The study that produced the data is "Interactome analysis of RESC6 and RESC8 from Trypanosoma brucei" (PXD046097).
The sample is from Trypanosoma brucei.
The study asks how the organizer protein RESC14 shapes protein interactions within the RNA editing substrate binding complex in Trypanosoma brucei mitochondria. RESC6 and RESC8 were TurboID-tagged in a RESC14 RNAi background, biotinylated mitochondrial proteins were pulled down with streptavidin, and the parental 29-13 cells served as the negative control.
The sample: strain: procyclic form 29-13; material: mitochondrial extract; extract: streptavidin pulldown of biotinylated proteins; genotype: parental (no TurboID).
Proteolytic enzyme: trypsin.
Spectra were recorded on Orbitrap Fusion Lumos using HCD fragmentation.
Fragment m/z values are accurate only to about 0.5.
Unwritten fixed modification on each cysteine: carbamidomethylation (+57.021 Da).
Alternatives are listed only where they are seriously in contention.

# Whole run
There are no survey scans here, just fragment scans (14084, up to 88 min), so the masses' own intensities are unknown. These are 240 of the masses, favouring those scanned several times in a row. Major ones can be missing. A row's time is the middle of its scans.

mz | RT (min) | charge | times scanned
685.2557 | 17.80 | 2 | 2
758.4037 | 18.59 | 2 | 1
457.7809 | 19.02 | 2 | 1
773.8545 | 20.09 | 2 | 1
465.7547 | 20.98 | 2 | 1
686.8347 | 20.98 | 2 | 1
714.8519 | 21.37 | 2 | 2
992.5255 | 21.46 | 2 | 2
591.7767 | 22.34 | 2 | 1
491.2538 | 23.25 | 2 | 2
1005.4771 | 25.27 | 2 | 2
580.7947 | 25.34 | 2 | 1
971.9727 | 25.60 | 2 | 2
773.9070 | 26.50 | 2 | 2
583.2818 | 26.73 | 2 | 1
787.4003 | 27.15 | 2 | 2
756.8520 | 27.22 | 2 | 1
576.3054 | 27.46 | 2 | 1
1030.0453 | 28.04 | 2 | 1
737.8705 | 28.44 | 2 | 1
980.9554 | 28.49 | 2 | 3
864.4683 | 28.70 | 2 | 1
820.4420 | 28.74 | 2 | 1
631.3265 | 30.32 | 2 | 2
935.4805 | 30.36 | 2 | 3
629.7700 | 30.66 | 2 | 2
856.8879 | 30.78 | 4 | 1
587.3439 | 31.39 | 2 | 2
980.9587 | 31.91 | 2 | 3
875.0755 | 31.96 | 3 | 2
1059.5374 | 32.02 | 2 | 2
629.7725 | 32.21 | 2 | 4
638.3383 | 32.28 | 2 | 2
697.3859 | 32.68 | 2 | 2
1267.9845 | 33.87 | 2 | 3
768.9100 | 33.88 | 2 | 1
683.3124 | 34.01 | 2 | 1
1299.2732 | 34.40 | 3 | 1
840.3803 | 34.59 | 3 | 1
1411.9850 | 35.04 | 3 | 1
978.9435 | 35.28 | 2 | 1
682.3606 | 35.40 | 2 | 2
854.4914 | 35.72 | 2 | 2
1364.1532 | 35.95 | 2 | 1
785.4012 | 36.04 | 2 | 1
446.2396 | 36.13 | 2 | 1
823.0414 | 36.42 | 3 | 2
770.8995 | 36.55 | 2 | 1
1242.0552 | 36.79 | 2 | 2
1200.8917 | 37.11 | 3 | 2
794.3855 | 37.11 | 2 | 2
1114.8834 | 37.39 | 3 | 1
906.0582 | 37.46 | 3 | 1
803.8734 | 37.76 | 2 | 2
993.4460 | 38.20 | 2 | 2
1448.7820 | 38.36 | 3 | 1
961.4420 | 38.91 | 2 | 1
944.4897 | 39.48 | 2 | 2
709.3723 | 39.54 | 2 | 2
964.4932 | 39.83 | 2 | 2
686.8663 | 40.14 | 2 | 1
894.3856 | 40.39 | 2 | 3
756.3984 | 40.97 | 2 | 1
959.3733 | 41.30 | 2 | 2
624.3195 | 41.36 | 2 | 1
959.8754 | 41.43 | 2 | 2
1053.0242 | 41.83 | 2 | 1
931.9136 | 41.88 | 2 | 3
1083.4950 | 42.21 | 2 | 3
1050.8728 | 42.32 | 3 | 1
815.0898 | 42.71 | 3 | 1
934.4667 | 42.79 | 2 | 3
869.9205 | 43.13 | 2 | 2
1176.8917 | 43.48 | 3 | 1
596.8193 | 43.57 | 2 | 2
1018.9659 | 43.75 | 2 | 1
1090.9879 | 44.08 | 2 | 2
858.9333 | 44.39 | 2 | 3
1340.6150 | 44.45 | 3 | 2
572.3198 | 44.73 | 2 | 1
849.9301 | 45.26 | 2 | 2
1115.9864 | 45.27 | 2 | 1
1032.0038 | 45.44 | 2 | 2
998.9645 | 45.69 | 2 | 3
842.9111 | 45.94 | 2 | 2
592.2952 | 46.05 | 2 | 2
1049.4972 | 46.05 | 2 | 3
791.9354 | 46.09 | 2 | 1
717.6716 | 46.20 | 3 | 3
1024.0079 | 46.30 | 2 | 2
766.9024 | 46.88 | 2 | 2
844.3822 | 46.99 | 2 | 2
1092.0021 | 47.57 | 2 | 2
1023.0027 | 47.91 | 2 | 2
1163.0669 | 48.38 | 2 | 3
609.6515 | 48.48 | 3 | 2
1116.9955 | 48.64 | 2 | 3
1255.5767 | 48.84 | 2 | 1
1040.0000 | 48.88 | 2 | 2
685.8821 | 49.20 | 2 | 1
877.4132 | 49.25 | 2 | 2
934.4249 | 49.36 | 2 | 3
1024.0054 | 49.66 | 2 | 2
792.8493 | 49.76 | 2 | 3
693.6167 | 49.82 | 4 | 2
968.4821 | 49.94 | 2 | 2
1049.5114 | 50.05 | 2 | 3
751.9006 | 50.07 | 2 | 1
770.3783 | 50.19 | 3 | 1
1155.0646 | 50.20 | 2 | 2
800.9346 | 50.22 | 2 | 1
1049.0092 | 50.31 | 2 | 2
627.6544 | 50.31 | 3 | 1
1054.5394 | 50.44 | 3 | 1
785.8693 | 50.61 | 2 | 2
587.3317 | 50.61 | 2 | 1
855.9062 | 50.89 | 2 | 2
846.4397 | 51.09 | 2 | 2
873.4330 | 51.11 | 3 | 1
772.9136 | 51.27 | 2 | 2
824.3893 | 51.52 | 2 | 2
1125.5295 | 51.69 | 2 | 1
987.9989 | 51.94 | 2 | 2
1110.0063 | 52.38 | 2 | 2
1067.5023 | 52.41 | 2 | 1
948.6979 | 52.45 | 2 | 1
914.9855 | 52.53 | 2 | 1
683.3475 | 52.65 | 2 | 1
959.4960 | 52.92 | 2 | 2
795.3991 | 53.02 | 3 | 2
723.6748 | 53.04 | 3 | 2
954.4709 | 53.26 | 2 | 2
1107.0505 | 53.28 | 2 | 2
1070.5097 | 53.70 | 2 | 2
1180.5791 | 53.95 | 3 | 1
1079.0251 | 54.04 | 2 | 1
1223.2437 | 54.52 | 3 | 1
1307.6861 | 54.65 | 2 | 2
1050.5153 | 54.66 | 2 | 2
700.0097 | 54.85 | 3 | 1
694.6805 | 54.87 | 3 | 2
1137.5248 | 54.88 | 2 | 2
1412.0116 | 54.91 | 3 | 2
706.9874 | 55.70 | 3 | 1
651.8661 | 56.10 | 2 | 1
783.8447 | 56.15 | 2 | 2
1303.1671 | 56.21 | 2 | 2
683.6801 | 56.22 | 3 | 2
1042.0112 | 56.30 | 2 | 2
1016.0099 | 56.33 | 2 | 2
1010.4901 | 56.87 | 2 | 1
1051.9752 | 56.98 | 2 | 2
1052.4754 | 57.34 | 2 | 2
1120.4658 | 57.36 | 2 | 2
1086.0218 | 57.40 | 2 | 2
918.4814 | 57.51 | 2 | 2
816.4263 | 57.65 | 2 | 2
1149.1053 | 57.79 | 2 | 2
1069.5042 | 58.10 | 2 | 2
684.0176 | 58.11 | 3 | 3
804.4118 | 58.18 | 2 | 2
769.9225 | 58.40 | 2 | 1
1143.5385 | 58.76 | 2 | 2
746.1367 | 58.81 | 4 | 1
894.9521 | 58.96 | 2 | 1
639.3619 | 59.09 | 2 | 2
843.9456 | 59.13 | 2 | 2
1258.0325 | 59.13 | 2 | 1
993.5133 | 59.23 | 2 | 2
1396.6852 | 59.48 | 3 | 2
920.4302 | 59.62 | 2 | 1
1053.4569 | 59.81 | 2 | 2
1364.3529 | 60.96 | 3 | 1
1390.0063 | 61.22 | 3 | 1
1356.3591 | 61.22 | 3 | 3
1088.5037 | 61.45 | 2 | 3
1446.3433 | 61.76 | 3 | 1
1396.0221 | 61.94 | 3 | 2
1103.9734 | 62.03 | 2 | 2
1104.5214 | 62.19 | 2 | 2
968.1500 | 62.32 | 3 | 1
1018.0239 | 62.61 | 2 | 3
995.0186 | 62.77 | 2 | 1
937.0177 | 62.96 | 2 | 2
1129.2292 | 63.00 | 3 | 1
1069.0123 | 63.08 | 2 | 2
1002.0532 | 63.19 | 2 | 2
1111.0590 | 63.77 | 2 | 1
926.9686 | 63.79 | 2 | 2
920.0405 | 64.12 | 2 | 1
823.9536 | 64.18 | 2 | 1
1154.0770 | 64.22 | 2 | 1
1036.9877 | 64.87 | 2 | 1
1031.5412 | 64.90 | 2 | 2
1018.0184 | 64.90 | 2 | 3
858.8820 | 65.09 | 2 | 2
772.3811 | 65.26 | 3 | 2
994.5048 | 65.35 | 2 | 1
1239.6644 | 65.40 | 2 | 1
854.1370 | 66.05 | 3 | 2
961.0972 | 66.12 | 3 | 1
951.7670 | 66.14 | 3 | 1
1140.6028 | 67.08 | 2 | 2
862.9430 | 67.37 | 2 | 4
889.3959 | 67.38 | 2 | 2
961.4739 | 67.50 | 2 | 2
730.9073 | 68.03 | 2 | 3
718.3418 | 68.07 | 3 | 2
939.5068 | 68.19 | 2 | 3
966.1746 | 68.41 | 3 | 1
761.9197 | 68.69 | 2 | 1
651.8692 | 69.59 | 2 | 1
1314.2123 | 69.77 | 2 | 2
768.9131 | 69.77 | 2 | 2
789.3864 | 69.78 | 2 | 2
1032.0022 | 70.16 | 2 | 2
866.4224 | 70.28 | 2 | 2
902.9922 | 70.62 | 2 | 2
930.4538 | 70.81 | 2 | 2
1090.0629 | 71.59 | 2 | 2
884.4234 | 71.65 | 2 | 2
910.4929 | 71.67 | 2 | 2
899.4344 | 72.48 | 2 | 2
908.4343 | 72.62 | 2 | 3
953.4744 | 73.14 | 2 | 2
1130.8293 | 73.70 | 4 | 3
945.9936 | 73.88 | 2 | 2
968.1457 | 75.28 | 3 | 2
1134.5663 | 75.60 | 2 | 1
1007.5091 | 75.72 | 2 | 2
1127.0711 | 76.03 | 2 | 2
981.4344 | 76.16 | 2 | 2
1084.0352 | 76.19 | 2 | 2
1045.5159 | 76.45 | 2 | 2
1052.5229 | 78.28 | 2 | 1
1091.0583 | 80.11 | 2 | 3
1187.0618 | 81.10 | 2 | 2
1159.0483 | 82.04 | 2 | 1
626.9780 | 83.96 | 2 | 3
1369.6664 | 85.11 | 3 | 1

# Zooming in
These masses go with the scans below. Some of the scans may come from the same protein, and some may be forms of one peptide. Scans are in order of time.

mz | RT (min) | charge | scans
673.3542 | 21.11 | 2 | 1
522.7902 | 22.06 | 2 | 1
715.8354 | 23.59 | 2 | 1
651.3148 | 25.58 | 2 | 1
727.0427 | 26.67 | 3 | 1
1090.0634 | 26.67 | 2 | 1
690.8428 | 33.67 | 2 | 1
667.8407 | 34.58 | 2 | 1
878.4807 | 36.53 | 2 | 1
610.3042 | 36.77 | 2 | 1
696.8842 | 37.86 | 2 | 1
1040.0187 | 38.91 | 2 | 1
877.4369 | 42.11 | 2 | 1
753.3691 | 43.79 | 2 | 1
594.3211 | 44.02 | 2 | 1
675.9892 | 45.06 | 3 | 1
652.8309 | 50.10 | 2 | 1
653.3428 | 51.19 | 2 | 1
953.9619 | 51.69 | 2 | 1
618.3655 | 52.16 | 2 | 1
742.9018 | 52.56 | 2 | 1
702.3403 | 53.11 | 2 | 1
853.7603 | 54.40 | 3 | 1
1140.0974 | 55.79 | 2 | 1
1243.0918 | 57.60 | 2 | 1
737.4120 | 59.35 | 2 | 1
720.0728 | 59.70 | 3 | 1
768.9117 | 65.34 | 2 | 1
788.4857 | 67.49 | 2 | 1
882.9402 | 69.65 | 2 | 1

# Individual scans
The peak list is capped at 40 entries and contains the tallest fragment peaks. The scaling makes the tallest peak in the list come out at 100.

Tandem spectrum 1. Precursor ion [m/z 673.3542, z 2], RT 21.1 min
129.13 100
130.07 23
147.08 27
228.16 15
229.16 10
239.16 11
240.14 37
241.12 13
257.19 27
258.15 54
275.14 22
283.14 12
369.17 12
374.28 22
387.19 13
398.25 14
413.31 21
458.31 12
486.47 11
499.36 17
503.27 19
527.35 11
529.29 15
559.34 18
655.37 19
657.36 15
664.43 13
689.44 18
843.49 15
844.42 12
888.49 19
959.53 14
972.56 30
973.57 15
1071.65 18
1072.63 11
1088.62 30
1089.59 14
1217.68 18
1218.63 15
Proposed sequence: KEEAAQSVEVQK (very strong, 99%)
From: Uncharacterized protein (Tb11.01.8440, Q381B5)
Peak annotations: 147.08 -> y1 +K, 275.14 -> y2 +Q, 374.28 -> y3 +V, 503.27 -> y4 +E, 689.44 -> y6 +SV, 888.49 -> y8 +AQ, 959.53 -> y9 +A, 1088.62 -> y10 +E, 1217.68 -> y11 +E, 258.15 -> b2 +KE, 387.19 -> b3 +E, 458.31 -> b4 +A, 529.29 -> b5 +A, 657.36 -> b6 +Q, 843.49 -> b8 +SV, 972.56 -> b9 +E, 1071.65 -> b10 +V, 129.13 -> y1-H2O, 257.19 -> y2-H2O, 240.14 -> b2-H2O, 369.17 -> b3-H2O, 664.43 -> parent-H2O(2+), 973.57 -> b9 iso1, 1072.63 -> b10 iso1, 1089.59 -> y10 iso1, 1218.63 -> y11 iso1

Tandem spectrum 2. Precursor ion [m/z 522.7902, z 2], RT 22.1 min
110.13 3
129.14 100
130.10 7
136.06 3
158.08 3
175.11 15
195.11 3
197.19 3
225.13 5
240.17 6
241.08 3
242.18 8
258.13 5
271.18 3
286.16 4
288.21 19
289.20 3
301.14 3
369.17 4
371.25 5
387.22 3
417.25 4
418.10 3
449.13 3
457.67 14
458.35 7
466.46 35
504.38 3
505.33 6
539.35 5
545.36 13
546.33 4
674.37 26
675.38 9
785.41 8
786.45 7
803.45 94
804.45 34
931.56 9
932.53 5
Proposed sequence: LKEEQEIR (very strong, 99%)
From: Acireductone dioxygenase (Fe(2+)-requiring) (Tb04.5D20.430, Q57UT9)
Peak annotations: 175.11 -> y1 +R, 288.21 -> y2 +I, 417.25 -> y3 +E, 545.36 -> y4 +Q, 674.37 -> y5 +E, 803.45 -> y6 +E, 931.56 -> y7 +K, 466.46 -> y7(2+), 242.18 -> b2 +LK, 371.25 -> b3 +E, 158.08 -> y1-NH3, 271.18 -> y2-NH3, 785.41 -> y6-H2O, 225.13 -> b2-NH3, 546.33 -> y4 iso1, 675.38 -> y5 iso1, 804.45 -> y6 iso1, 932.53 -> y7 iso1

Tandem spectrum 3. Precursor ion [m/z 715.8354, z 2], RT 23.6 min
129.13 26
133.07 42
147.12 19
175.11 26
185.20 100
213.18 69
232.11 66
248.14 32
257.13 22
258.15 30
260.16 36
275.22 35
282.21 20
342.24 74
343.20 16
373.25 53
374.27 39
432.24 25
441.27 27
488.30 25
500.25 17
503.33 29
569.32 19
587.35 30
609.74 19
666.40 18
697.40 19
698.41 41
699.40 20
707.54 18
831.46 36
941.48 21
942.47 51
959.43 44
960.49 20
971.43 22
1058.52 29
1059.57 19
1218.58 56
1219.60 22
Proposed sequence: LVCVQDESHDTK (very strong, 99%)
From: cytochrome-b5 reductase (Tb07.13M20.760, Q57Y80)
Peak annotations: 147.12 -> y1 +K, 248.14 -> y2 +T, 500.25 -> y4 +HD, 587.35 -> y5 +S, 831.46 -> y7 +DE, 959.43 -> y8 +Q, 1058.52 -> y9 +V, 1218.58 -> y10 +C, 609.74 -> y10(2+), 213.18 -> b2 +LV, 373.25 -> b3 +C, 129.13 -> y1-H2O, 569.32 -> y5-H2O, 941.48 -> y8-H2O, 942.47 -> y8-NH3, 697.40 -> b6-H2O, 698.41 -> b6-NH3, 185.20 -> a2, 699.40 -> b6-NH3 iso1, 960.49 -> y8 iso1, 1059.57 -> y9 iso1, 1219.60 -> y10 iso1

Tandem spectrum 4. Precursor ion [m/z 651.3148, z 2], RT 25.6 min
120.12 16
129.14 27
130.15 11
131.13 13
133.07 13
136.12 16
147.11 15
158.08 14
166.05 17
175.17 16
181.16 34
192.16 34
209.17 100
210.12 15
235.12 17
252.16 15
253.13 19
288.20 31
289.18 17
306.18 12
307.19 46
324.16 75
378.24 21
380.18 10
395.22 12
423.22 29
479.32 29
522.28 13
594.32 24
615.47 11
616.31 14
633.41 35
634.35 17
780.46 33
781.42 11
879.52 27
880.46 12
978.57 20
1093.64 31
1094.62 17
Proposed sequence: AHDVVSVDTACK (very strong, 99%)
From: Uncharacterized protein (Tb09.160.1790, Q38FL2)
Peak annotations: 147.11 -> y1 +K, 307.19 -> y2 +C, 378.24 -> y3 +A, 479.32 -> y4 +T, 594.32 -> y5 +D, 780.46 -> y7 +SV, 879.52 -> y8 +V, 978.57 -> y9 +V, 1093.64 -> y10 +D, 209.17 -> b2 +AH, 324.16 -> b3 +D, 423.22 -> b4 +V, 522.28 -> b5 +V, 129.14 -> y1-H2O, 306.18 -> b3-H2O, 181.16 -> a2, 395.22 -> a4, 781.42 -> y7 iso1, 880.46 -> y8 iso1, 1094.62 -> y10 iso1

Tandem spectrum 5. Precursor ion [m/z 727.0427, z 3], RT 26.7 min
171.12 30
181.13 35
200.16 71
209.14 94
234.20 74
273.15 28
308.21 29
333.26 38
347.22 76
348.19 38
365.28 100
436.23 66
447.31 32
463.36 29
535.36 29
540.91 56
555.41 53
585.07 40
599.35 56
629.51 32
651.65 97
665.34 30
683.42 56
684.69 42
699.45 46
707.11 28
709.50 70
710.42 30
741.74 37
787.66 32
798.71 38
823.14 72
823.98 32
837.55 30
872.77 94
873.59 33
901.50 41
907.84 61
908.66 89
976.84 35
Proposed sequence: NLHAVASNDTYRPGVHNVSK (very strong, 99%)
From: Uncharacterized protein (Tb11.02.2530, Q385S6)
Peak annotations: 234.20 -> y2 +SK, 333.26 -> y3 +V, 447.31 -> y4 +N, 683.42 -> y6 +VH, 837.55 -> y8 +PG, 629.51 -> y11(2+) +TYR, 787.66 -> y14(2+) +SND, 823.14 -> y15(2+) +A, 872.77 -> y16(2+) +V, 907.84 -> y17(2+) +A, 976.84 -> y18(2+) +H, 651.65 -> y18(3+), 365.28 -> b3 +NLH, 436.23 -> b4 +A, 535.36 -> b5 +V, 798.71 -> b15(2+), 200.16 -> a2, 347.22 -> b7(2+) or b3-H2O, 665.34 -> y6-H2O or a7

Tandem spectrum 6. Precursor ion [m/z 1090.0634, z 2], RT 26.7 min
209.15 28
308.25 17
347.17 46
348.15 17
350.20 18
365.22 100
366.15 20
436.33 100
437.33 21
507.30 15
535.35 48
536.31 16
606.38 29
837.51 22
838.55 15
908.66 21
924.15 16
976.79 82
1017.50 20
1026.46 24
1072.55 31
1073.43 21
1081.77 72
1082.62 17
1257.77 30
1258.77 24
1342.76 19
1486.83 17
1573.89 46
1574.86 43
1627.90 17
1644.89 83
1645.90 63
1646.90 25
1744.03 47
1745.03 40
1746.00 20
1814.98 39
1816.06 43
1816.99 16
Same neutral mass as scan 5, at another charge and at about the same time. The peaks in common include that scan's b3, b4, b5, y8 and y18(2+).
Proposed sequence: NLHAVASNDTYRPGVHNVSK (very strong, 99%)
From: Uncharacterized protein (Tb11.02.2530, Q385S6)
Peak annotations: 837.51 -> y8, 1257.77 -> y11 +TYR, 1486.83 -> y13 +ND, 1573.89 -> y14 +S, 1644.89 -> y15 +A, 1744.03 -> y16 +V, 1814.98 -> y17 +A, 976.79 -> y18(2+) +H, 365.22 -> b3 +NLH, 436.33 -> b4 +A, 535.35 -> b5 +V, 606.38 -> b6 +A, 1342.76 -> b12, 924.15 -> b17(2+), 1627.90 -> y15-NH3, 347.17 -> b3-H2O, 507.30 -> a5, 366.15 -> b3 iso1, 437.33 -> b4 iso1, 536.31 -> b5 iso1, 838.55 -> y8 iso1, 1258.77 -> y11 iso1, 1574.86 -> y14 iso1, 1645.90 -> y15 iso1, 1745.03 -> y16 iso1, 1816.06 -> y17 iso1

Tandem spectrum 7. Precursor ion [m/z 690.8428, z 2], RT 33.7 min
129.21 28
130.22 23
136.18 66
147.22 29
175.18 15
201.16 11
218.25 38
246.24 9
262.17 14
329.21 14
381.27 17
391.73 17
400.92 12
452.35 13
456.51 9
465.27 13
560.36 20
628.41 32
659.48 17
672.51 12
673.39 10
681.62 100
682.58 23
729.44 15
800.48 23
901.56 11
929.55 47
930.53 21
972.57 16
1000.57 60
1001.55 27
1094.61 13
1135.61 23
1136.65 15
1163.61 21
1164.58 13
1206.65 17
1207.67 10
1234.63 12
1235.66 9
Proposed sequence: RGDIADTAEAYAK (very strong, 99%)
From: Orotidine 5'-phosphate decarboxylase (Tb05.6E7.750, Q57U85)
Peak annotations: 147.22 -> y1 +K, 218.25 -> y2 +A, 381.27 -> y3 +Y, 452.35 -> y4 +A, 329.21 -> b3 +RGD, 628.41 -> b6 +IAD, 729.44 -> b7 +T, 800.48 -> b8 +A, 400.92 -> b8(2+), 929.55 -> b9 +E, 465.27 -> b9(2+), 1000.57 -> b10 +A, 1163.61 -> b11 +Y, 1234.63 -> b12 +A, 201.16 -> y2-NH3, 901.56 -> a9, 972.57 -> a10, 1135.61 -> a11, 129.21 -> a1 or y1-H2O, 1206.65 -> y12-H2O or a12, 681.62 -> parent-H2O(2+), 136.18 -> immonium Y, 930.53 -> b9 iso1, 1001.55 -> b10 iso1, 1164.58 -> b11 iso1, 1235.66 -> b12 iso1

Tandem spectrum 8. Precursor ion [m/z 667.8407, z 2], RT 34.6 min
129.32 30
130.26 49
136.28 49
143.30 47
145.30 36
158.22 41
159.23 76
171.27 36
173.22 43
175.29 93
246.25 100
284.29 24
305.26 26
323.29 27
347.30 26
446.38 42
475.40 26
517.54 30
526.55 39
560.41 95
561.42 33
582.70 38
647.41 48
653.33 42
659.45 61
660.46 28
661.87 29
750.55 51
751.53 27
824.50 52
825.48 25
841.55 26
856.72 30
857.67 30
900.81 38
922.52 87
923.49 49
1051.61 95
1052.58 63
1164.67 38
Proposed sequence: GLIEGDFQKGDR (very strong, 99%)
From: Orotidine 5'-phosphate decarboxylase (Tb05.6E7.750, Q57U85)
Peak annotations: 175.29 -> y1 +R, 347.30 -> y3 +GD, 475.40 -> y4 +K, 750.55 -> y6 +FQ, 922.52 -> y8 +GD, 1051.61 -> y9 +E, 526.55 -> y9(2+), 1164.67 -> y10 +I, 171.27 -> b2 +GL, 284.29 -> b3 +I, 143.30 -> a2, 751.53 -> y6 iso1, 923.49 -> y8 iso1, 1052.58 -> y9 iso1

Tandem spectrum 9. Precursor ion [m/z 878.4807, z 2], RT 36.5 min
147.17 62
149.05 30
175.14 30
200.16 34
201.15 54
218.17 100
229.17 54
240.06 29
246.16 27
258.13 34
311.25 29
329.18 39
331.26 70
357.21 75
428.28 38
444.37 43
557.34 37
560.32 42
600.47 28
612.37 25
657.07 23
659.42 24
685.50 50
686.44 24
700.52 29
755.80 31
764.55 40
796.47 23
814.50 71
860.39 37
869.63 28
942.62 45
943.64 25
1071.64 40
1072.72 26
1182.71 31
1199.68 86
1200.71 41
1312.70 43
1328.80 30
Proposed sequence: VEQAEQEKEGAILLAK (very strong, 99%)
From: Prohibitin (Tb10.70.2920, Q4FKP3)
Peak annotations: 147.17 -> y1 +K, 218.17 -> y2 +A, 331.26 -> y3 +L, 444.37 -> y4 +L, 685.50 -> y7 +GAI, 942.62 -> y9 +KE, 1071.64 -> y10 +E, 1199.68 -> y11 +Q, 1328.80 -> y12 +E, 700.52 -> y13(2+) +A, 764.55 -> y14(2+) +Q, 229.17 -> b2 +VE, 357.21 -> b3 +Q, 428.28 -> b4 +A, 557.34 -> b5 +E, 1312.70 -> b12, 657.07 -> b12(2+), 200.16 -> y2-H2O, 201.15 -> a2, 329.18 -> a3, 600.47 -> y11(2+) or b11(2+), 796.47 -> b7-H2O or y8-H2O, 814.50 -> y8 or b7, 869.63 -> parent-H2O(2+), 686.44 -> y7 iso1, 943.64 -> y9 iso1, 1072.72 -> y10 iso1, 1200.71 -> y11 iso1

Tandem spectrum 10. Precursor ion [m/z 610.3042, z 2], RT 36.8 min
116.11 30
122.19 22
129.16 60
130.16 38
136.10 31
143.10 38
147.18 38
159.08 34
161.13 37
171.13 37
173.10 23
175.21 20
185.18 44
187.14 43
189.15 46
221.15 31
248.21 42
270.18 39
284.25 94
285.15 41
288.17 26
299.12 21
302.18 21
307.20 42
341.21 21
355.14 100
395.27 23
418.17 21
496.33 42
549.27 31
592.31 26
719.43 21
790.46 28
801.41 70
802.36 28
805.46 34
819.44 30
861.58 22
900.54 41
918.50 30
Proposed sequence: ADTAAAAVLECK (very strong, 99%)
From: Orotidine 5'-phosphate decarboxylase (Tb05.6E7.750, Q57U85)
Peak annotations: 147.18 -> y1 +K, 307.20 -> y2 +C, 549.27 -> y4 +LE, 719.43 -> y6 +AV, 790.46 -> y7 +A, 861.58 -> y8 +A, 187.14 -> b2 +AD, 288.17 -> b3 +T, 129.16 -> y1-H2O, 418.17 -> y3-H2O, 270.18 -> b3-H2O, 341.21 -> b4-H2O, 159.08 -> a2

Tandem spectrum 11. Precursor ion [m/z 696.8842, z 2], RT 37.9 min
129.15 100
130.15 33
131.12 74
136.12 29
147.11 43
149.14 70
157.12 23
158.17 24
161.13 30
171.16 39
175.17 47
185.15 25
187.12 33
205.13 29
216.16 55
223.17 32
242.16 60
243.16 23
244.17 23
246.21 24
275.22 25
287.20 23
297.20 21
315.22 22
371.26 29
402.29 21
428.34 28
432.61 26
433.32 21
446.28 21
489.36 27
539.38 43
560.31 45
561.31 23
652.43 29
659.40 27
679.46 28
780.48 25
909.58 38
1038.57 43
Proposed sequence: IGALEEQLHQVR (very strong, 99%)
Peak annotations: 175.17 -> y1 +R, 402.29 -> y3 +QV, 539.38 -> y4 +H, 652.43 -> y5 +L, 780.48 -> y6 +Q, 909.58 -> y7 +E, 1038.57 -> y8 +E, 171.16 -> b2 +IG, 242.16 -> b3 +A, 560.31 -> b10(2+), 157.12 -> y1-H2O, 158.17 -> y1-NH3, 446.28 -> y7-H2O(2+)

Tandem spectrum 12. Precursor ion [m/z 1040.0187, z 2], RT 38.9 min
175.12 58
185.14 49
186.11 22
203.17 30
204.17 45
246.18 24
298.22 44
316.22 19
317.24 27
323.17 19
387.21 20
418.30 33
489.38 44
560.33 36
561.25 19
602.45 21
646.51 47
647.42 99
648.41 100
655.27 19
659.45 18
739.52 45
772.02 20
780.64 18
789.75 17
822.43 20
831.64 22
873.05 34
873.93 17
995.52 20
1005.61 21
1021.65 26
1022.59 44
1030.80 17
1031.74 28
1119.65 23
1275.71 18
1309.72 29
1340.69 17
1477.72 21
Proposed sequence: TTLADGNTWNHEHIATIGK (very strong, 99%)
From: dolichyl-diphosphooligosaccharide--protein glycotransferase (Tb05.28F8.500, Q57W35)
Peak annotations: 204.17 -> y2 +GK, 317.24 -> y3 +I, 418.30 -> y4 +T, 489.38 -> y5 +A, 602.45 -> y6 +I, 739.52 -> y7 +H, 1005.61 -> y9 +HE, 1119.65 -> y10 +N, 560.33 -> y10(2+), 789.75 -> y14(2+), 203.17 -> b2 +TT, 316.22 -> b3 +L, 387.21 -> b4 +A, 1340.69 -> b12, 1477.72 -> b13 +H, 831.64 -> b15(2+) +IA, 780.64 -> y14-H2O(2+), 185.14 -> b2-H2O, 298.22 -> b3-H2O, 655.27 -> b7-H2O, 175.12 -> a2

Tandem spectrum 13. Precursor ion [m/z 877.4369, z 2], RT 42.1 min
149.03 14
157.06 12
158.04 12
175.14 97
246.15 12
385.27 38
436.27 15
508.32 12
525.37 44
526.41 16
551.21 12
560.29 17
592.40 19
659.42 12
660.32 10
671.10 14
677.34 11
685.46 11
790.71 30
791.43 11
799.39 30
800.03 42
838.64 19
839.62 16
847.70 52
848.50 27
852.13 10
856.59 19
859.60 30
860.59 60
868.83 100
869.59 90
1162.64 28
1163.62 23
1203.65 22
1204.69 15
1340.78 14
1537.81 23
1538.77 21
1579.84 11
Proposed sequence: RIDYEQLEDFNRR (strong, 90%)
From: dolichyl-diphosphooligosaccharide--protein glycotransferase (Tb05.28F8.500, Q57W35)
Peak annotations: 175.14 -> y1 +R, 592.40 -> y4 +FNR, 685.46 -> y10(2+), 799.39 -> y12(2+) +ID, 385.27 -> b3 +RID, 677.34 -> b5 +YE, 1162.64 -> b9, 1579.84 -> b12 +FNR, 157.06 -> y1-H2O, 158.04 -> y1-NH3, 659.42 -> b5-H2O, 790.71 -> b12(2+) or y12-H2O(2+), 868.83 -> parent-H2O(2+), 1163.62 -> b9 iso1

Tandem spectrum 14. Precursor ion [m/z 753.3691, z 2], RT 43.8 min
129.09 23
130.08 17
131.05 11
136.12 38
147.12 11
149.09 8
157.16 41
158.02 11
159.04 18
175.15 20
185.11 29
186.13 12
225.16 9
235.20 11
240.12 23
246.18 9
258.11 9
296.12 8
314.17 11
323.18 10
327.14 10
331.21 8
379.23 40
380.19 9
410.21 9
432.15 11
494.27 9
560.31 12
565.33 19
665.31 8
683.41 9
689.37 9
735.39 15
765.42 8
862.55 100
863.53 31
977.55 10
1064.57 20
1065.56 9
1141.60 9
Proposed sequence: AIEQSDPSIADGFR (very strong, 99%)
From: Spindle assembly abnormal protein 6 N-terminal domain-containing protein (Tb10.6k15.2630, Q38AH2)
Peak annotations: 175.15 -> y1 +R, 379.23 -> y3 +GF, 494.27 -> y4 +D, 565.33 -> y5 +A, 765.42 -> y7 +SI, 862.55 -> y8 +P, 977.55 -> y9 +D, 1064.57 -> y10 +S, 185.11 -> b2 +AI, 314.17 -> b3 +E, 296.12 -> b3-H2O, 157.16 -> a2 or y1-H2O, 380.19 -> y3 iso1, 863.53 -> y8 iso1, 1065.56 -> y10 iso1

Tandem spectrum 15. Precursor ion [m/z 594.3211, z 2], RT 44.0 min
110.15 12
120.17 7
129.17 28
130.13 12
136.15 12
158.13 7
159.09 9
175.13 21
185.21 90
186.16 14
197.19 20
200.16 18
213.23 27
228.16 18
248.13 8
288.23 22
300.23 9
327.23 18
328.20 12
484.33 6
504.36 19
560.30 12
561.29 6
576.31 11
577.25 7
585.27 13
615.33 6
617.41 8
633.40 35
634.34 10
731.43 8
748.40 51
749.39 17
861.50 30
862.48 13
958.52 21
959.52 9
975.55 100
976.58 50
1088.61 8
Proposed sequence: VINLDESELR (very strong, 99%)
From: Amidinotransferase (Tb04.2L9.440, Q581V1)
Peak annotations: 175.13 -> y1 +R, 288.23 -> y2 +L, 504.36 -> y4 +SE, 633.40 -> y5 +E, 748.40 -> y6 +D, 861.50 -> y7 +L, 975.55 -> y8 +N, 1088.61 -> y9 +I, 213.23 -> b2 +VI, 327.23 -> b3 +N, 158.13 -> y1-NH3, 615.33 -> y5-H2O, 731.43 -> y6-NH3, 958.52 -> y8-NH3, 185.21 -> a2, 585.27 -> parent-H2O(2+), 634.34 -> y5 iso1, 749.39 -> y6 iso1, 862.48 -> y7 iso1, 959.52 -> y8-NH3 iso1, 976.58 -> y8 iso1

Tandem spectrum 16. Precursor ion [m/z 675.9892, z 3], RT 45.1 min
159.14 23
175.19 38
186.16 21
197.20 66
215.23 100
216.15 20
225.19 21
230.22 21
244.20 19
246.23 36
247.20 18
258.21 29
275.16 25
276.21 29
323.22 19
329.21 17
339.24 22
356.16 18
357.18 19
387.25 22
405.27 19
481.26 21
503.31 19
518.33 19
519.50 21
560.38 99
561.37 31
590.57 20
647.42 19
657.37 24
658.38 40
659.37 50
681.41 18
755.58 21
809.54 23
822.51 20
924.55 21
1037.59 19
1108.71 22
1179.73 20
Proposed sequence: EINCSNEAALDKYIEEK (very strong, 99%)
From: Uncharacterized protein (Tb11.02.2530, Q385S6)
Peak annotations: 276.21 -> y2 +EK, 405.27 -> y3 +E, 518.33 -> y4 +I, 681.41 -> y5 +Y, 809.54 -> y6 +K, 924.55 -> y7 +D, 1037.59 -> y8 +L, 519.50 -> y8(2+), 1108.71 -> y9 +A, 1179.73 -> y10 +A, 590.57 -> y10(2+), 755.58 -> y13(2+) +SNE, 357.18 -> b3 +EIN, 258.21 -> y2-H2O, 387.25 -> y3-H2O, 225.19 -> b2-H2O, 339.24 -> b3-H2O, 215.23 -> a2, 329.21 -> a3

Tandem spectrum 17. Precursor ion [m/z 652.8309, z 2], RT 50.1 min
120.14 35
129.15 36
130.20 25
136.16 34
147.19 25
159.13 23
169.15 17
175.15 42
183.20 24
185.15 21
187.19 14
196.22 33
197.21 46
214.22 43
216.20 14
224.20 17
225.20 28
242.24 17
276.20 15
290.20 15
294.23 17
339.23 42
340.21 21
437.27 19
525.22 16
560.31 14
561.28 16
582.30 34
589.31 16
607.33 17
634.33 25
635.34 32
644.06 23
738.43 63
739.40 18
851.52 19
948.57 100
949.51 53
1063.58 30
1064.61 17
Proposed sequence: QLDPLGVYEDR (very strong, 99%)
From: EF-hand domain-containing protein (Tb11.02.0170, Q386Q3)
Peak annotations: 175.15 -> y1 +R, 290.20 -> y2 +D, 582.30 -> y4 +YE, 738.43 -> y6 +GV, 851.52 -> y7 +L, 948.57 -> y8 +P, 1063.58 -> y9 +D, 242.24 -> b2 +QL, 224.20 -> b2-H2O, 225.20 -> b2-NH3, 339.23 -> b3-H2O, 437.27 -> b4-NH3, 607.33 -> b6-NH3, 214.22 -> a2, 644.06 -> parent-H2O(2+), 136.16 -> immonium Y, 739.40 -> y6 iso1, 949.51 -> y8 iso1, 1064.61 -> y9 iso1

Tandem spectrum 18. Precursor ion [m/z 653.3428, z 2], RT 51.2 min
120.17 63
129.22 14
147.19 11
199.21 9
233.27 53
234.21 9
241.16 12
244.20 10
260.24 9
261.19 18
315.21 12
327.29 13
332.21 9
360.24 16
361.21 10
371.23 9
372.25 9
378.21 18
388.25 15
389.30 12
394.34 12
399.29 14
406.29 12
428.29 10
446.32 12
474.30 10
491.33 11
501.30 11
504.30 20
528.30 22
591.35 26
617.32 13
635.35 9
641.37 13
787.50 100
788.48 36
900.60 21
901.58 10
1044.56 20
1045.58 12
Proposed sequence: GGSGFLPVSDELK (very strong, 99%)
From: EF-hand domain-containing protein (Tb11.02.0170, Q386Q3)
Peak annotations: 147.19 -> y1 +K, 260.24 -> y2 +L, 389.30 -> y3 +E, 504.30 -> y4 +D, 591.35 -> y5 +S, 787.50 -> y7 +PV, 394.34 -> y7(2+), 900.60 -> y8 +L, 406.29 -> b5, 129.22 -> y1-H2O, 371.23 -> y3-H2O, 372.25 -> y3-NH3, 241.16 -> b4-H2O, 388.25 -> b5-H2O, 501.30 -> b6-H2O, 378.21 -> a5, 491.33 -> a6, 120.17 -> immonium F, 788.48 -> y7 iso1, 901.58 -> y8 iso1

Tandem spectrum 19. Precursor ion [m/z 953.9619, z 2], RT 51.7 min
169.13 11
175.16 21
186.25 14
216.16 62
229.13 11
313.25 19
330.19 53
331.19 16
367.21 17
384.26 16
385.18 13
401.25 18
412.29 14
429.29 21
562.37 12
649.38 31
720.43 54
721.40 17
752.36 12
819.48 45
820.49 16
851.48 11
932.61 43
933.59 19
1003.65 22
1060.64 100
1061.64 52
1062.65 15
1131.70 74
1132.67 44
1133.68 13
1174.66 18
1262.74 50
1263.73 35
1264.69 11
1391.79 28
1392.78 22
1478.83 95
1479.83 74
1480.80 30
Proposed sequence: TNNVSEMAGALVASQCVR (very strong, 99%)
From: Orotidine 5'-phosphate decarboxylase (Tb05.6E7.750, Q57U85)
Peak annotations: 175.16 -> y1 +R, 562.37 -> y4 +QCV, 649.38 -> y5 +S, 720.43 -> y6 +A, 819.48 -> y7 +V, 932.61 -> y8 +L, 1003.65 -> y9 +A, 1060.64 -> y10 +G, 1131.70 -> y11 +A, 1262.74 -> y12 +M, 1391.79 -> y13 +E, 1478.83 -> y14 +S, 216.16 -> b2 +TN, 330.19 -> b3 +N, 429.29 -> b4 +V, 313.25 -> b3-NH3, 412.29 -> b4-NH3, 401.25 -> a4, 721.40 -> y6 iso1, 820.49 -> y7 iso1, 933.59 -> y8 iso1, 1061.64 -> y10 iso1, 1132.67 -> y11 iso1, 1263.73 -> y12 iso1, 1392.78 -> y13 iso1, 1479.83 -> y14 iso1

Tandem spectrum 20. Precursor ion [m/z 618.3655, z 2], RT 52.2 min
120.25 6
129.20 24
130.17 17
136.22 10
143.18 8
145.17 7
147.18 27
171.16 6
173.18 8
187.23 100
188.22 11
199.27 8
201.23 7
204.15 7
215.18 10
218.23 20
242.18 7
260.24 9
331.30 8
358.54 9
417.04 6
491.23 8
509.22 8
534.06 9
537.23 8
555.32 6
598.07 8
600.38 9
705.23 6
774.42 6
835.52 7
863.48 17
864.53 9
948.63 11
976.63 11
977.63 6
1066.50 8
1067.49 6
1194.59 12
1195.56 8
Proposed sequence: none found

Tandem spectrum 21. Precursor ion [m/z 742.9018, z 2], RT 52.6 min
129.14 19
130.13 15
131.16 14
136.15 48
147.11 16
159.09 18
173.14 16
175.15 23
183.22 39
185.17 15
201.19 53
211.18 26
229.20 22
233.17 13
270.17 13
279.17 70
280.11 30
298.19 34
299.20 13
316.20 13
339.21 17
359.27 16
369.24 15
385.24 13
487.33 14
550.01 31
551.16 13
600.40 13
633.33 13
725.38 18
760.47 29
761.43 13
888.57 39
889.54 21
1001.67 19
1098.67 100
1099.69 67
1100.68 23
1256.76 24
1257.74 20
Proposed sequence: EVSAPLQCLQAIR (very strong, 99%)
From: Enoyl-CoA hydratase/Enoyl-CoA isomerase/3-hydroxyacyl-CoA dehydrogenase, putative (28H13.415, Q586V7)
Peak annotations: 175.15 -> y1 +R, 359.27 -> y3 +AI, 487.33 -> y4 +Q, 600.40 -> y5 +L, 760.47 -> y6 +C, 888.57 -> y7 +Q, 1001.67 -> y8 +L, 1098.67 -> y9 +P, 550.01 -> y9(2+), 1256.76 -> y11 +SA, 229.20 -> b2 +EV, 316.20 -> b3 +S, 725.38 -> b7, 270.17 -> y2-H2O, 211.18 -> b2-H2O, 298.19 -> b3-H2O, 369.24 -> b4-H2O, 201.19 -> a2, 761.43 -> y6 iso1, 889.54 -> y7 iso1, 1099.69 -> y9 iso1, 1257.74 -> y11 iso1

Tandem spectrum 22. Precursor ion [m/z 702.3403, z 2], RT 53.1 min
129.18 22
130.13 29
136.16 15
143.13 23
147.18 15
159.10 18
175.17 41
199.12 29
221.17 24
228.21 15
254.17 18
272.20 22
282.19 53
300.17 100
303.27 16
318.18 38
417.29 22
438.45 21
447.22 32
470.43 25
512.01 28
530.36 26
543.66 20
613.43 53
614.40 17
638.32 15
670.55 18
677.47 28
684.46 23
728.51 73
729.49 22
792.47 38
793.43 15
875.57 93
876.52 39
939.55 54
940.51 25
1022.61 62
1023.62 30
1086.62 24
Proposed sequence: [Acetyl]-SSTFFDM[Oxidation]LNKR (very strong, 99%)
From: Orotidine 5'-phosphate decarboxylase (Tb05.6E7.750, Q57U85)
Peak annotations: 175.17 -> y1 +R, 303.27 -> y2 +K, 417.29 -> y3 +N, 530.36 -> y4 +L, 677.47 -> y5 +M[Oxidation], 792.47 -> y6 +D, 939.55 -> y7 +F, 470.43 -> y7(2+), 1086.62 -> y8 +F, 130.13 -> b1 +[Acetyl]-S, 318.18 -> b3 +ST, 199.12 -> b2-H2O, 300.17 -> b3-H2O, 447.22 -> b4-H2O, 793.43 -> y6 iso1, 940.51 -> y7 iso1

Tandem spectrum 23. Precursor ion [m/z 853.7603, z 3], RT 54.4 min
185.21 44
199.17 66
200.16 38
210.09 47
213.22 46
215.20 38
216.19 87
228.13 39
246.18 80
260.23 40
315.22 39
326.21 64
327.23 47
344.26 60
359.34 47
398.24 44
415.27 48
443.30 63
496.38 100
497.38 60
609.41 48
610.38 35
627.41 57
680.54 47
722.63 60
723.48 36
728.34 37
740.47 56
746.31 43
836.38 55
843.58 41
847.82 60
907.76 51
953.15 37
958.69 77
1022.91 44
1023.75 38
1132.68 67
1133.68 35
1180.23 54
Proposed sequence: AGSQVVLLGEDDNECEYALHVIK (very strong, 99%)
From: Enoyl-CoA hydratase/Enoyl-CoA isomerase/3-hydroxyacyl-CoA dehydrogenase, putative (28H13.415, Q586V7)
Peak annotations: 260.23 -> y2 +IK, 359.34 -> y3 +V, 496.38 -> y4 +H, 609.41 -> y5 +L, 680.54 -> y6 +A, 843.58 -> y7 +Y, 1132.68 -> y9 +CE, 746.31 -> y12(2+) +DNE, 953.15 -> y16(2+), 216.19 -> b3 +AGS, 344.26 -> b4 +Q, 443.30 -> b5 +V, 326.21 -> b4-H2O, 847.82 -> parent-H2O(3+), 1133.68 -> y9 iso1

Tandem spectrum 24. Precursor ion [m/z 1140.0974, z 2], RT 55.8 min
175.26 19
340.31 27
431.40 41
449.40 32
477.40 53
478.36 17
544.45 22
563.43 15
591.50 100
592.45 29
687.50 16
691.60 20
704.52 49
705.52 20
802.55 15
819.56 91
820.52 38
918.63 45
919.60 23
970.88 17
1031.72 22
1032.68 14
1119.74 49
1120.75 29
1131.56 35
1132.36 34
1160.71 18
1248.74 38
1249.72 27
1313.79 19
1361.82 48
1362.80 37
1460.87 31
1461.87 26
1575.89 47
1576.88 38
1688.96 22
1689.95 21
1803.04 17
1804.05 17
Proposed sequence: no peptide assigned

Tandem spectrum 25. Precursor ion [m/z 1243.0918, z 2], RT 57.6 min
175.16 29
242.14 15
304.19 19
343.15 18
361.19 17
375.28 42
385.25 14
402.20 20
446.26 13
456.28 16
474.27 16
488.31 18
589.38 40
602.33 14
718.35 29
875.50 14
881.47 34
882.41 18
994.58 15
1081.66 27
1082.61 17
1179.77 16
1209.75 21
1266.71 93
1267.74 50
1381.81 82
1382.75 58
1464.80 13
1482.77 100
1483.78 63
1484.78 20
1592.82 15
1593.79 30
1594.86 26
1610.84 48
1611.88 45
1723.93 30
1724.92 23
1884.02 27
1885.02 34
Proposed sequence: GSSELQCLQTN[Deamidated]GQSLYETIAER (strong, 95%)
From: Orotidine 5'-phosphate decarboxylase (Tb05.6E7.750, Q57U85)
Peak annotations: 175.16 -> y1 +R, 304.19 -> y2 +E, 375.28 -> y3 +A, 488.31 -> y4 +I, 589.38 -> y5 +T, 718.35 -> y6 +E, 881.47 -> y7 +Y, 994.58 -> y8 +L, 1081.66 -> y9 +S, 1209.75 -> y10 +Q, 1266.71 -> y11 +G, 1381.81 -> y12 +N[Deamidated], 1482.77 -> y13 +T, 1610.84 -> y14 +Q, 1723.93 -> y15 +L, 1884.02 -> y16 +C, 361.19 -> b4, 474.27 -> b5 +L, 602.33 -> b6 +Q, 875.50 -> b8 +CL, 1464.80 -> y13-H2O, 1592.82 -> y14-H2O, 1593.79 -> y14-NH3, 343.15 -> b4-H2O, 456.28 -> b5-H2O, 446.26 -> a5, 882.41 -> y7 iso1, 1082.61 -> y9 iso1, 1267.74 -> y11 iso1, 1382.75 -> y12 iso1, 1483.78 -> y13 iso1, 1594.86 -> y14-NH3 iso1, 1611.88 -> y14 iso1, 1724.92 -> y15 iso1, 1885.02 -> y16 iso1

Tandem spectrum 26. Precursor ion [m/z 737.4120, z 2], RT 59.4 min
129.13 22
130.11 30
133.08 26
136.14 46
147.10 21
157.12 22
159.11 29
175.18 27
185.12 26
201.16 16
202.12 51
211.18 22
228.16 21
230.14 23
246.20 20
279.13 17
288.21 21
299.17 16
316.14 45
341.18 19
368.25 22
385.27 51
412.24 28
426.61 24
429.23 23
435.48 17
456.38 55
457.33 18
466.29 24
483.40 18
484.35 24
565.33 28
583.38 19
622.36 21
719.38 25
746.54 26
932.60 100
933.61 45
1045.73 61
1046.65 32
Proposed sequence: SNNLLGEYVVPLR (very strong, 99%)
From: Phosphoinositide phospholipase C (Tb11.02.3780, Q385H1)
Peak annotations: 175.18 -> y1 +R, 385.27 -> y3 +PL, 484.35 -> y4 +V, 583.38 -> y5 +V, 746.54 -> y6 +Y, 932.60 -> y8 +GE, 1045.73 -> y9 +L, 202.12 -> b2 +SN, 316.14 -> b3 +N, 429.23 -> b4 +L, 157.12 -> y1-H2O, 368.25 -> y3-NH3, 466.29 -> y4-H2O, 565.33 -> y5-H2O, 185.12 -> b2-NH3, 299.17 -> b3-NH3, 412.24 -> b4-NH3, 288.21 -> y2 or a3, 136.14 -> immonium Y, 933.61 -> y8 iso1, 1046.65 -> y9 iso1

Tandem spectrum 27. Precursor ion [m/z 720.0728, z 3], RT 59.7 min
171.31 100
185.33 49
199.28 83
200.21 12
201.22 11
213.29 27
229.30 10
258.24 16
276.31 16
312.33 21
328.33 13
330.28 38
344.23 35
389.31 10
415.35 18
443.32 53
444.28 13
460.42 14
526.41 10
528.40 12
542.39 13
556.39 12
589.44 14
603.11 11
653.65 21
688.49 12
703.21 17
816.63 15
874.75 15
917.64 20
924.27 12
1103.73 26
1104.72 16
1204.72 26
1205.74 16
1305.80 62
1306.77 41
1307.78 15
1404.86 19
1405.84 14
Proposed sequence: VVIVDDLVTTGETKVEAIEK (very strong, 99%)
From: Orotidine 5'-phosphate decarboxylase (Tb05.6E7.750, Q57U85)
Peak annotations: 276.31 -> y2 +EK, 389.31 -> y3 +I, 460.42 -> y4 +A, 589.44 -> y5 +E, 688.49 -> y6 +V, 816.63 -> y7 +K, 917.64 -> y8 +T, 1103.73 -> y10 +GE, 1204.72 -> y11 +T, 603.11 -> y11(2+), 1305.80 -> y12 +T, 653.65 -> y12(2+), 1404.86 -> y13 +V, 703.21 -> y13(2+), 874.75 -> y16(2+) +DDL, 924.27 -> y17(2+) +V, 199.28 -> b2 +VV, 312.33 -> b3 +I, 526.41 -> b5 +VD, 528.40 -> b10(2+), 258.24 -> y2-H2O, 443.32 -> y4-NH3, 171.31 -> a2, 444.28 -> y4-NH3 iso1, 1104.72 -> y10 iso1, 1205.74 -> y11 iso1, 1306.77 -> y12 iso1, 1405.84 -> y13 iso1

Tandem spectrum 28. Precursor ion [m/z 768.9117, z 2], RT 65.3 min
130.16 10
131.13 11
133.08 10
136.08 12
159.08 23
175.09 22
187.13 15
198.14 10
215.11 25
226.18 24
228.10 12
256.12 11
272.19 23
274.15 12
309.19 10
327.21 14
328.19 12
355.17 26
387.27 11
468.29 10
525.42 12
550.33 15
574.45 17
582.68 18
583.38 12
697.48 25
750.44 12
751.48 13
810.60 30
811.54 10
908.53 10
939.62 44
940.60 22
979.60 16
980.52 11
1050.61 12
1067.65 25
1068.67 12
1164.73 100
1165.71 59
Proposed sequence: VDGTPQELFYLVR (very strong, 99%)
From: Uncharacterized protein (Tb11.01.5240, Q382H0)
Peak annotations: 175.09 -> y1 +R, 274.15 -> y2 +V, 387.27 -> y3 +L, 550.33 -> y4 +Y, 697.48 -> y5 +F, 810.60 -> y6 +L, 939.62 -> y7 +E, 1067.65 -> y8 +Q, 1164.73 -> y9 +P, 215.11 -> b2 +VD, 272.19 -> b3 +G, 1050.61 -> y8-NH3, 198.14 -> b2-NH3, 355.17 -> b4-H2O, 187.13 -> a2, 136.08 -> immonium Y, 811.54 -> y6 iso1, 940.60 -> y7 iso1, 1068.67 -> y8 iso1, 1165.71 -> y9 iso1

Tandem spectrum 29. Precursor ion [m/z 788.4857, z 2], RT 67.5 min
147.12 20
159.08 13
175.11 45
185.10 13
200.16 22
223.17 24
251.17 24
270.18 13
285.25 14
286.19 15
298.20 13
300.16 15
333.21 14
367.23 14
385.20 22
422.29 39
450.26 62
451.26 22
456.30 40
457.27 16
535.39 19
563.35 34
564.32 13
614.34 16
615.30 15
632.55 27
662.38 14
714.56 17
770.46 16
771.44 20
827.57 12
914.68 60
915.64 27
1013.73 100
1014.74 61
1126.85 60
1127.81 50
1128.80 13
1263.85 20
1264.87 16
Proposed sequence: AAGLHIVSIVVLIDR (very strong, 99%)
From: Orotidine 5'-phosphate decarboxylase (Tb05.6E7.750, Q57U85)
Peak annotations: 175.11 -> y1 +R, 714.56 -> y6, 827.57 -> y7 +I, 914.68 -> y8 +S, 1013.73 -> y9 +V, 1126.85 -> y10 +I, 1263.85 -> y11 +H, 632.55 -> y11(2+), 200.16 -> b3 +AAG, 450.26 -> b5 +LH, 563.35 -> b6 +I, 662.38 -> b7 +V, 385.20 -> y3-H2O, 285.25 -> a4, 422.29 -> a5, 535.39 -> a6, 451.26 -> b5 iso1, 564.32 -> b6 iso1, 915.64 -> y8 iso1, 1014.74 -> y9 iso1, 1127.81 -> y10 iso1, 1264.87 -> y11 iso1

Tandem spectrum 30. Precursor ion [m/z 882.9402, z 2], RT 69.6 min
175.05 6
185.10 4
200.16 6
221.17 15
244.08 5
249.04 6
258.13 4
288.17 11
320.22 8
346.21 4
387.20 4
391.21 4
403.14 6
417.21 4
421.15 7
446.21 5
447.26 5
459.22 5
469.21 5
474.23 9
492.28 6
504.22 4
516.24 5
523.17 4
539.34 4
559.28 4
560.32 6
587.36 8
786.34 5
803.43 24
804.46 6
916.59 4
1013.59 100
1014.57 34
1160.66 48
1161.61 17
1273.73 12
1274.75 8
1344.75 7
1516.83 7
Proposed sequence: TFGDALFPLPCEELR (very strong, 99%)
From: Enoyl-CoA hydratase/Enoyl-CoA isomerase/3-hydroxyacyl-CoA dehydrogenase, putative (28H13.415, Q586V7)
Peak annotations: 175.05 -> y1 +R, 417.21 -> y3 +EL, 803.43 -> y6 +PCE, 916.59 -> y7 +L, 1013.59 -> y8 +P, 1160.66 -> y9 +F, 1273.73 -> y10 +L, 1344.75 -> y11 +A, 1516.83 -> y13 +GD, 249.04 -> b2 +TF, 421.15 -> b4 +GD, 492.28 -> b5 +A, 786.34 -> y6-NH3, 403.14 -> b4-H2O, 474.23 -> b5-H2O, 587.36 -> b6-H2O, 221.17 -> a2, 288.17 -> b3-H2O or y2, 804.46 -> y6 iso1, 1014.57 -> y8 iso1, 1161.61 -> y9 iso1, 1274.75 -> y10 iso1

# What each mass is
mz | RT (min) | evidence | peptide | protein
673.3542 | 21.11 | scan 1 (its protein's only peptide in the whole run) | KEEAAQSVEVQK | Uncharacterized protein (Q381B5) (rests on one peptide)
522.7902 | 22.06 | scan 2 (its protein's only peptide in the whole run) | LKEEQEIR | Tb04.5D20.430 (rests on one peptide)
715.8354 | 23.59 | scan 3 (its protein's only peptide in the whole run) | LVCVQDESHDTK | Tb07.13M20.760 (rests on one peptide)
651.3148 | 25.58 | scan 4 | AHDVVSVDTACK | Uncharacterized protein (Q38FL2)
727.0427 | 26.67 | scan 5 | NLHAVASNDTYRPGVHNVSK | Uncharacterized protein (Q385S6)
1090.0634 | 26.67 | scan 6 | NLHAVASNDTYRPGVHNVSK | Uncharacterized protein (Q385S6)
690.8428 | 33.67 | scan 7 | RGDIADTAEAYAK | Tb05.6E7.750
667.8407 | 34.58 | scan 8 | GLIEGDFQKGDR | Tb05.6E7.750
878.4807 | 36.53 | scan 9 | VEQAEQEKEGAILLAK | Prohibitin (Q4FKP3)
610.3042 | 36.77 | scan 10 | ADTAAAAVLECK | Tb05.6E7.750
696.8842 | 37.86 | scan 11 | IGALEEQLHQVR | -
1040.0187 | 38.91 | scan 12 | TTLADGNTWNHEHIATIGK | Tb05.28F8.500
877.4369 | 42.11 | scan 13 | RIDYEQLEDFNRR | Tb05.28F8.500
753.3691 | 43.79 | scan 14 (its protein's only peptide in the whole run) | AIEQSDPSIADGFR | Spindle assembly abnormal protein 6 N-terminal domain-containing protein (Q38AH2) (rests on one peptide)
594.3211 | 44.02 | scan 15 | VINLDESELR | Tb04.2L9.440
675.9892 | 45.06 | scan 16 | EINCSNEAALDKYIEEK | Uncharacterized protein (Q385S6)
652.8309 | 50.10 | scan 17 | QLDPLGVYEDR | EF-hand domain-containing protein (Q386Q3)
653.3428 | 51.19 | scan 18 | GGSGFLPVSDELK | EF-hand domain-containing protein (Q386Q3)
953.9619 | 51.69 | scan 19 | TNNVSEMAGALVASQCVR | Tb05.6E7.750
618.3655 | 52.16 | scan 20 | unassigned | -
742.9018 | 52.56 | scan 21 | EVSAPLQCLQAIR | 28H13.415
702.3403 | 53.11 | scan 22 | [Acetyl]-SSTFFDM[Oxidation]LNKR | Tb05.6E7.750
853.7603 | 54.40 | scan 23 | AGSQVVLLGEDDNECEYALHVIK | 28H13.415
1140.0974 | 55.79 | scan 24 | unassigned | -
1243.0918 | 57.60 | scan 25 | GSSELQCLQTN[Deamidated]GQSLYETIAER | Tb05.6E7.750
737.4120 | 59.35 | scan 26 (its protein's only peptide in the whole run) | SNNLLGEYVVPLR | Phosphoinositide phospholipase C (Q385H1) (rests on one peptide)
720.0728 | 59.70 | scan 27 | VVIVDDLVTTGETKVEAIEK | Tb05.6E7.750
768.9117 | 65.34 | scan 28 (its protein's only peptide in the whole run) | VDGTPQELFYLVR | Uncharacterized protein (Q382H0) (rests on one peptide)
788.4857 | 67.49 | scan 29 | AAGLHIVSIVVLIDR | Tb05.6E7.750
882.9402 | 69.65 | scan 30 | TFGDALFPLPCEELR | 28H13.415

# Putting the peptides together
- Scans 5, 6 and 16: 2 peptides of Uncharacterized protein (Tb11.02.2530, Q385S6). These scans cover residues 62-78 and 246-265 of its 272 residues.
- Scans 7, 8, 10, 19, 22, 25, 27 and 29: 8 peptides of Orotidine 5'-phosphate decarboxylase (Tb05.6E7.750, Q57U85). These scans cover residues 2-12, 26-37, 87-99, 142-163, 257-274, 357-388 and 391-405 of its 458 residues.
- Scans 12 and 13: 2 peptides of dolichyl-diphosphooligosaccharide--protein glycotransferase (Tb05.28F8.500, Q57W35). These scans cover residues 618-636 and 794-806 of its 821 residues.
- Scans 17 and 18: 2 peptides of EF-hand domain-containing protein (Tb11.02.0170, Q386Q3). These scans cover residues 430-440 and 498-510 of its 573 residues.
- Scans 21, 23 and 30: 3 peptides of Enoyl-CoA hydratase/Enoyl-CoA isomerase/3-hydroxyacyl-CoA dehydrogenase, putative (28H13.415, Q586V7). These scans cover residues 276-288, 372-394 and 775-789 of its 803 residues.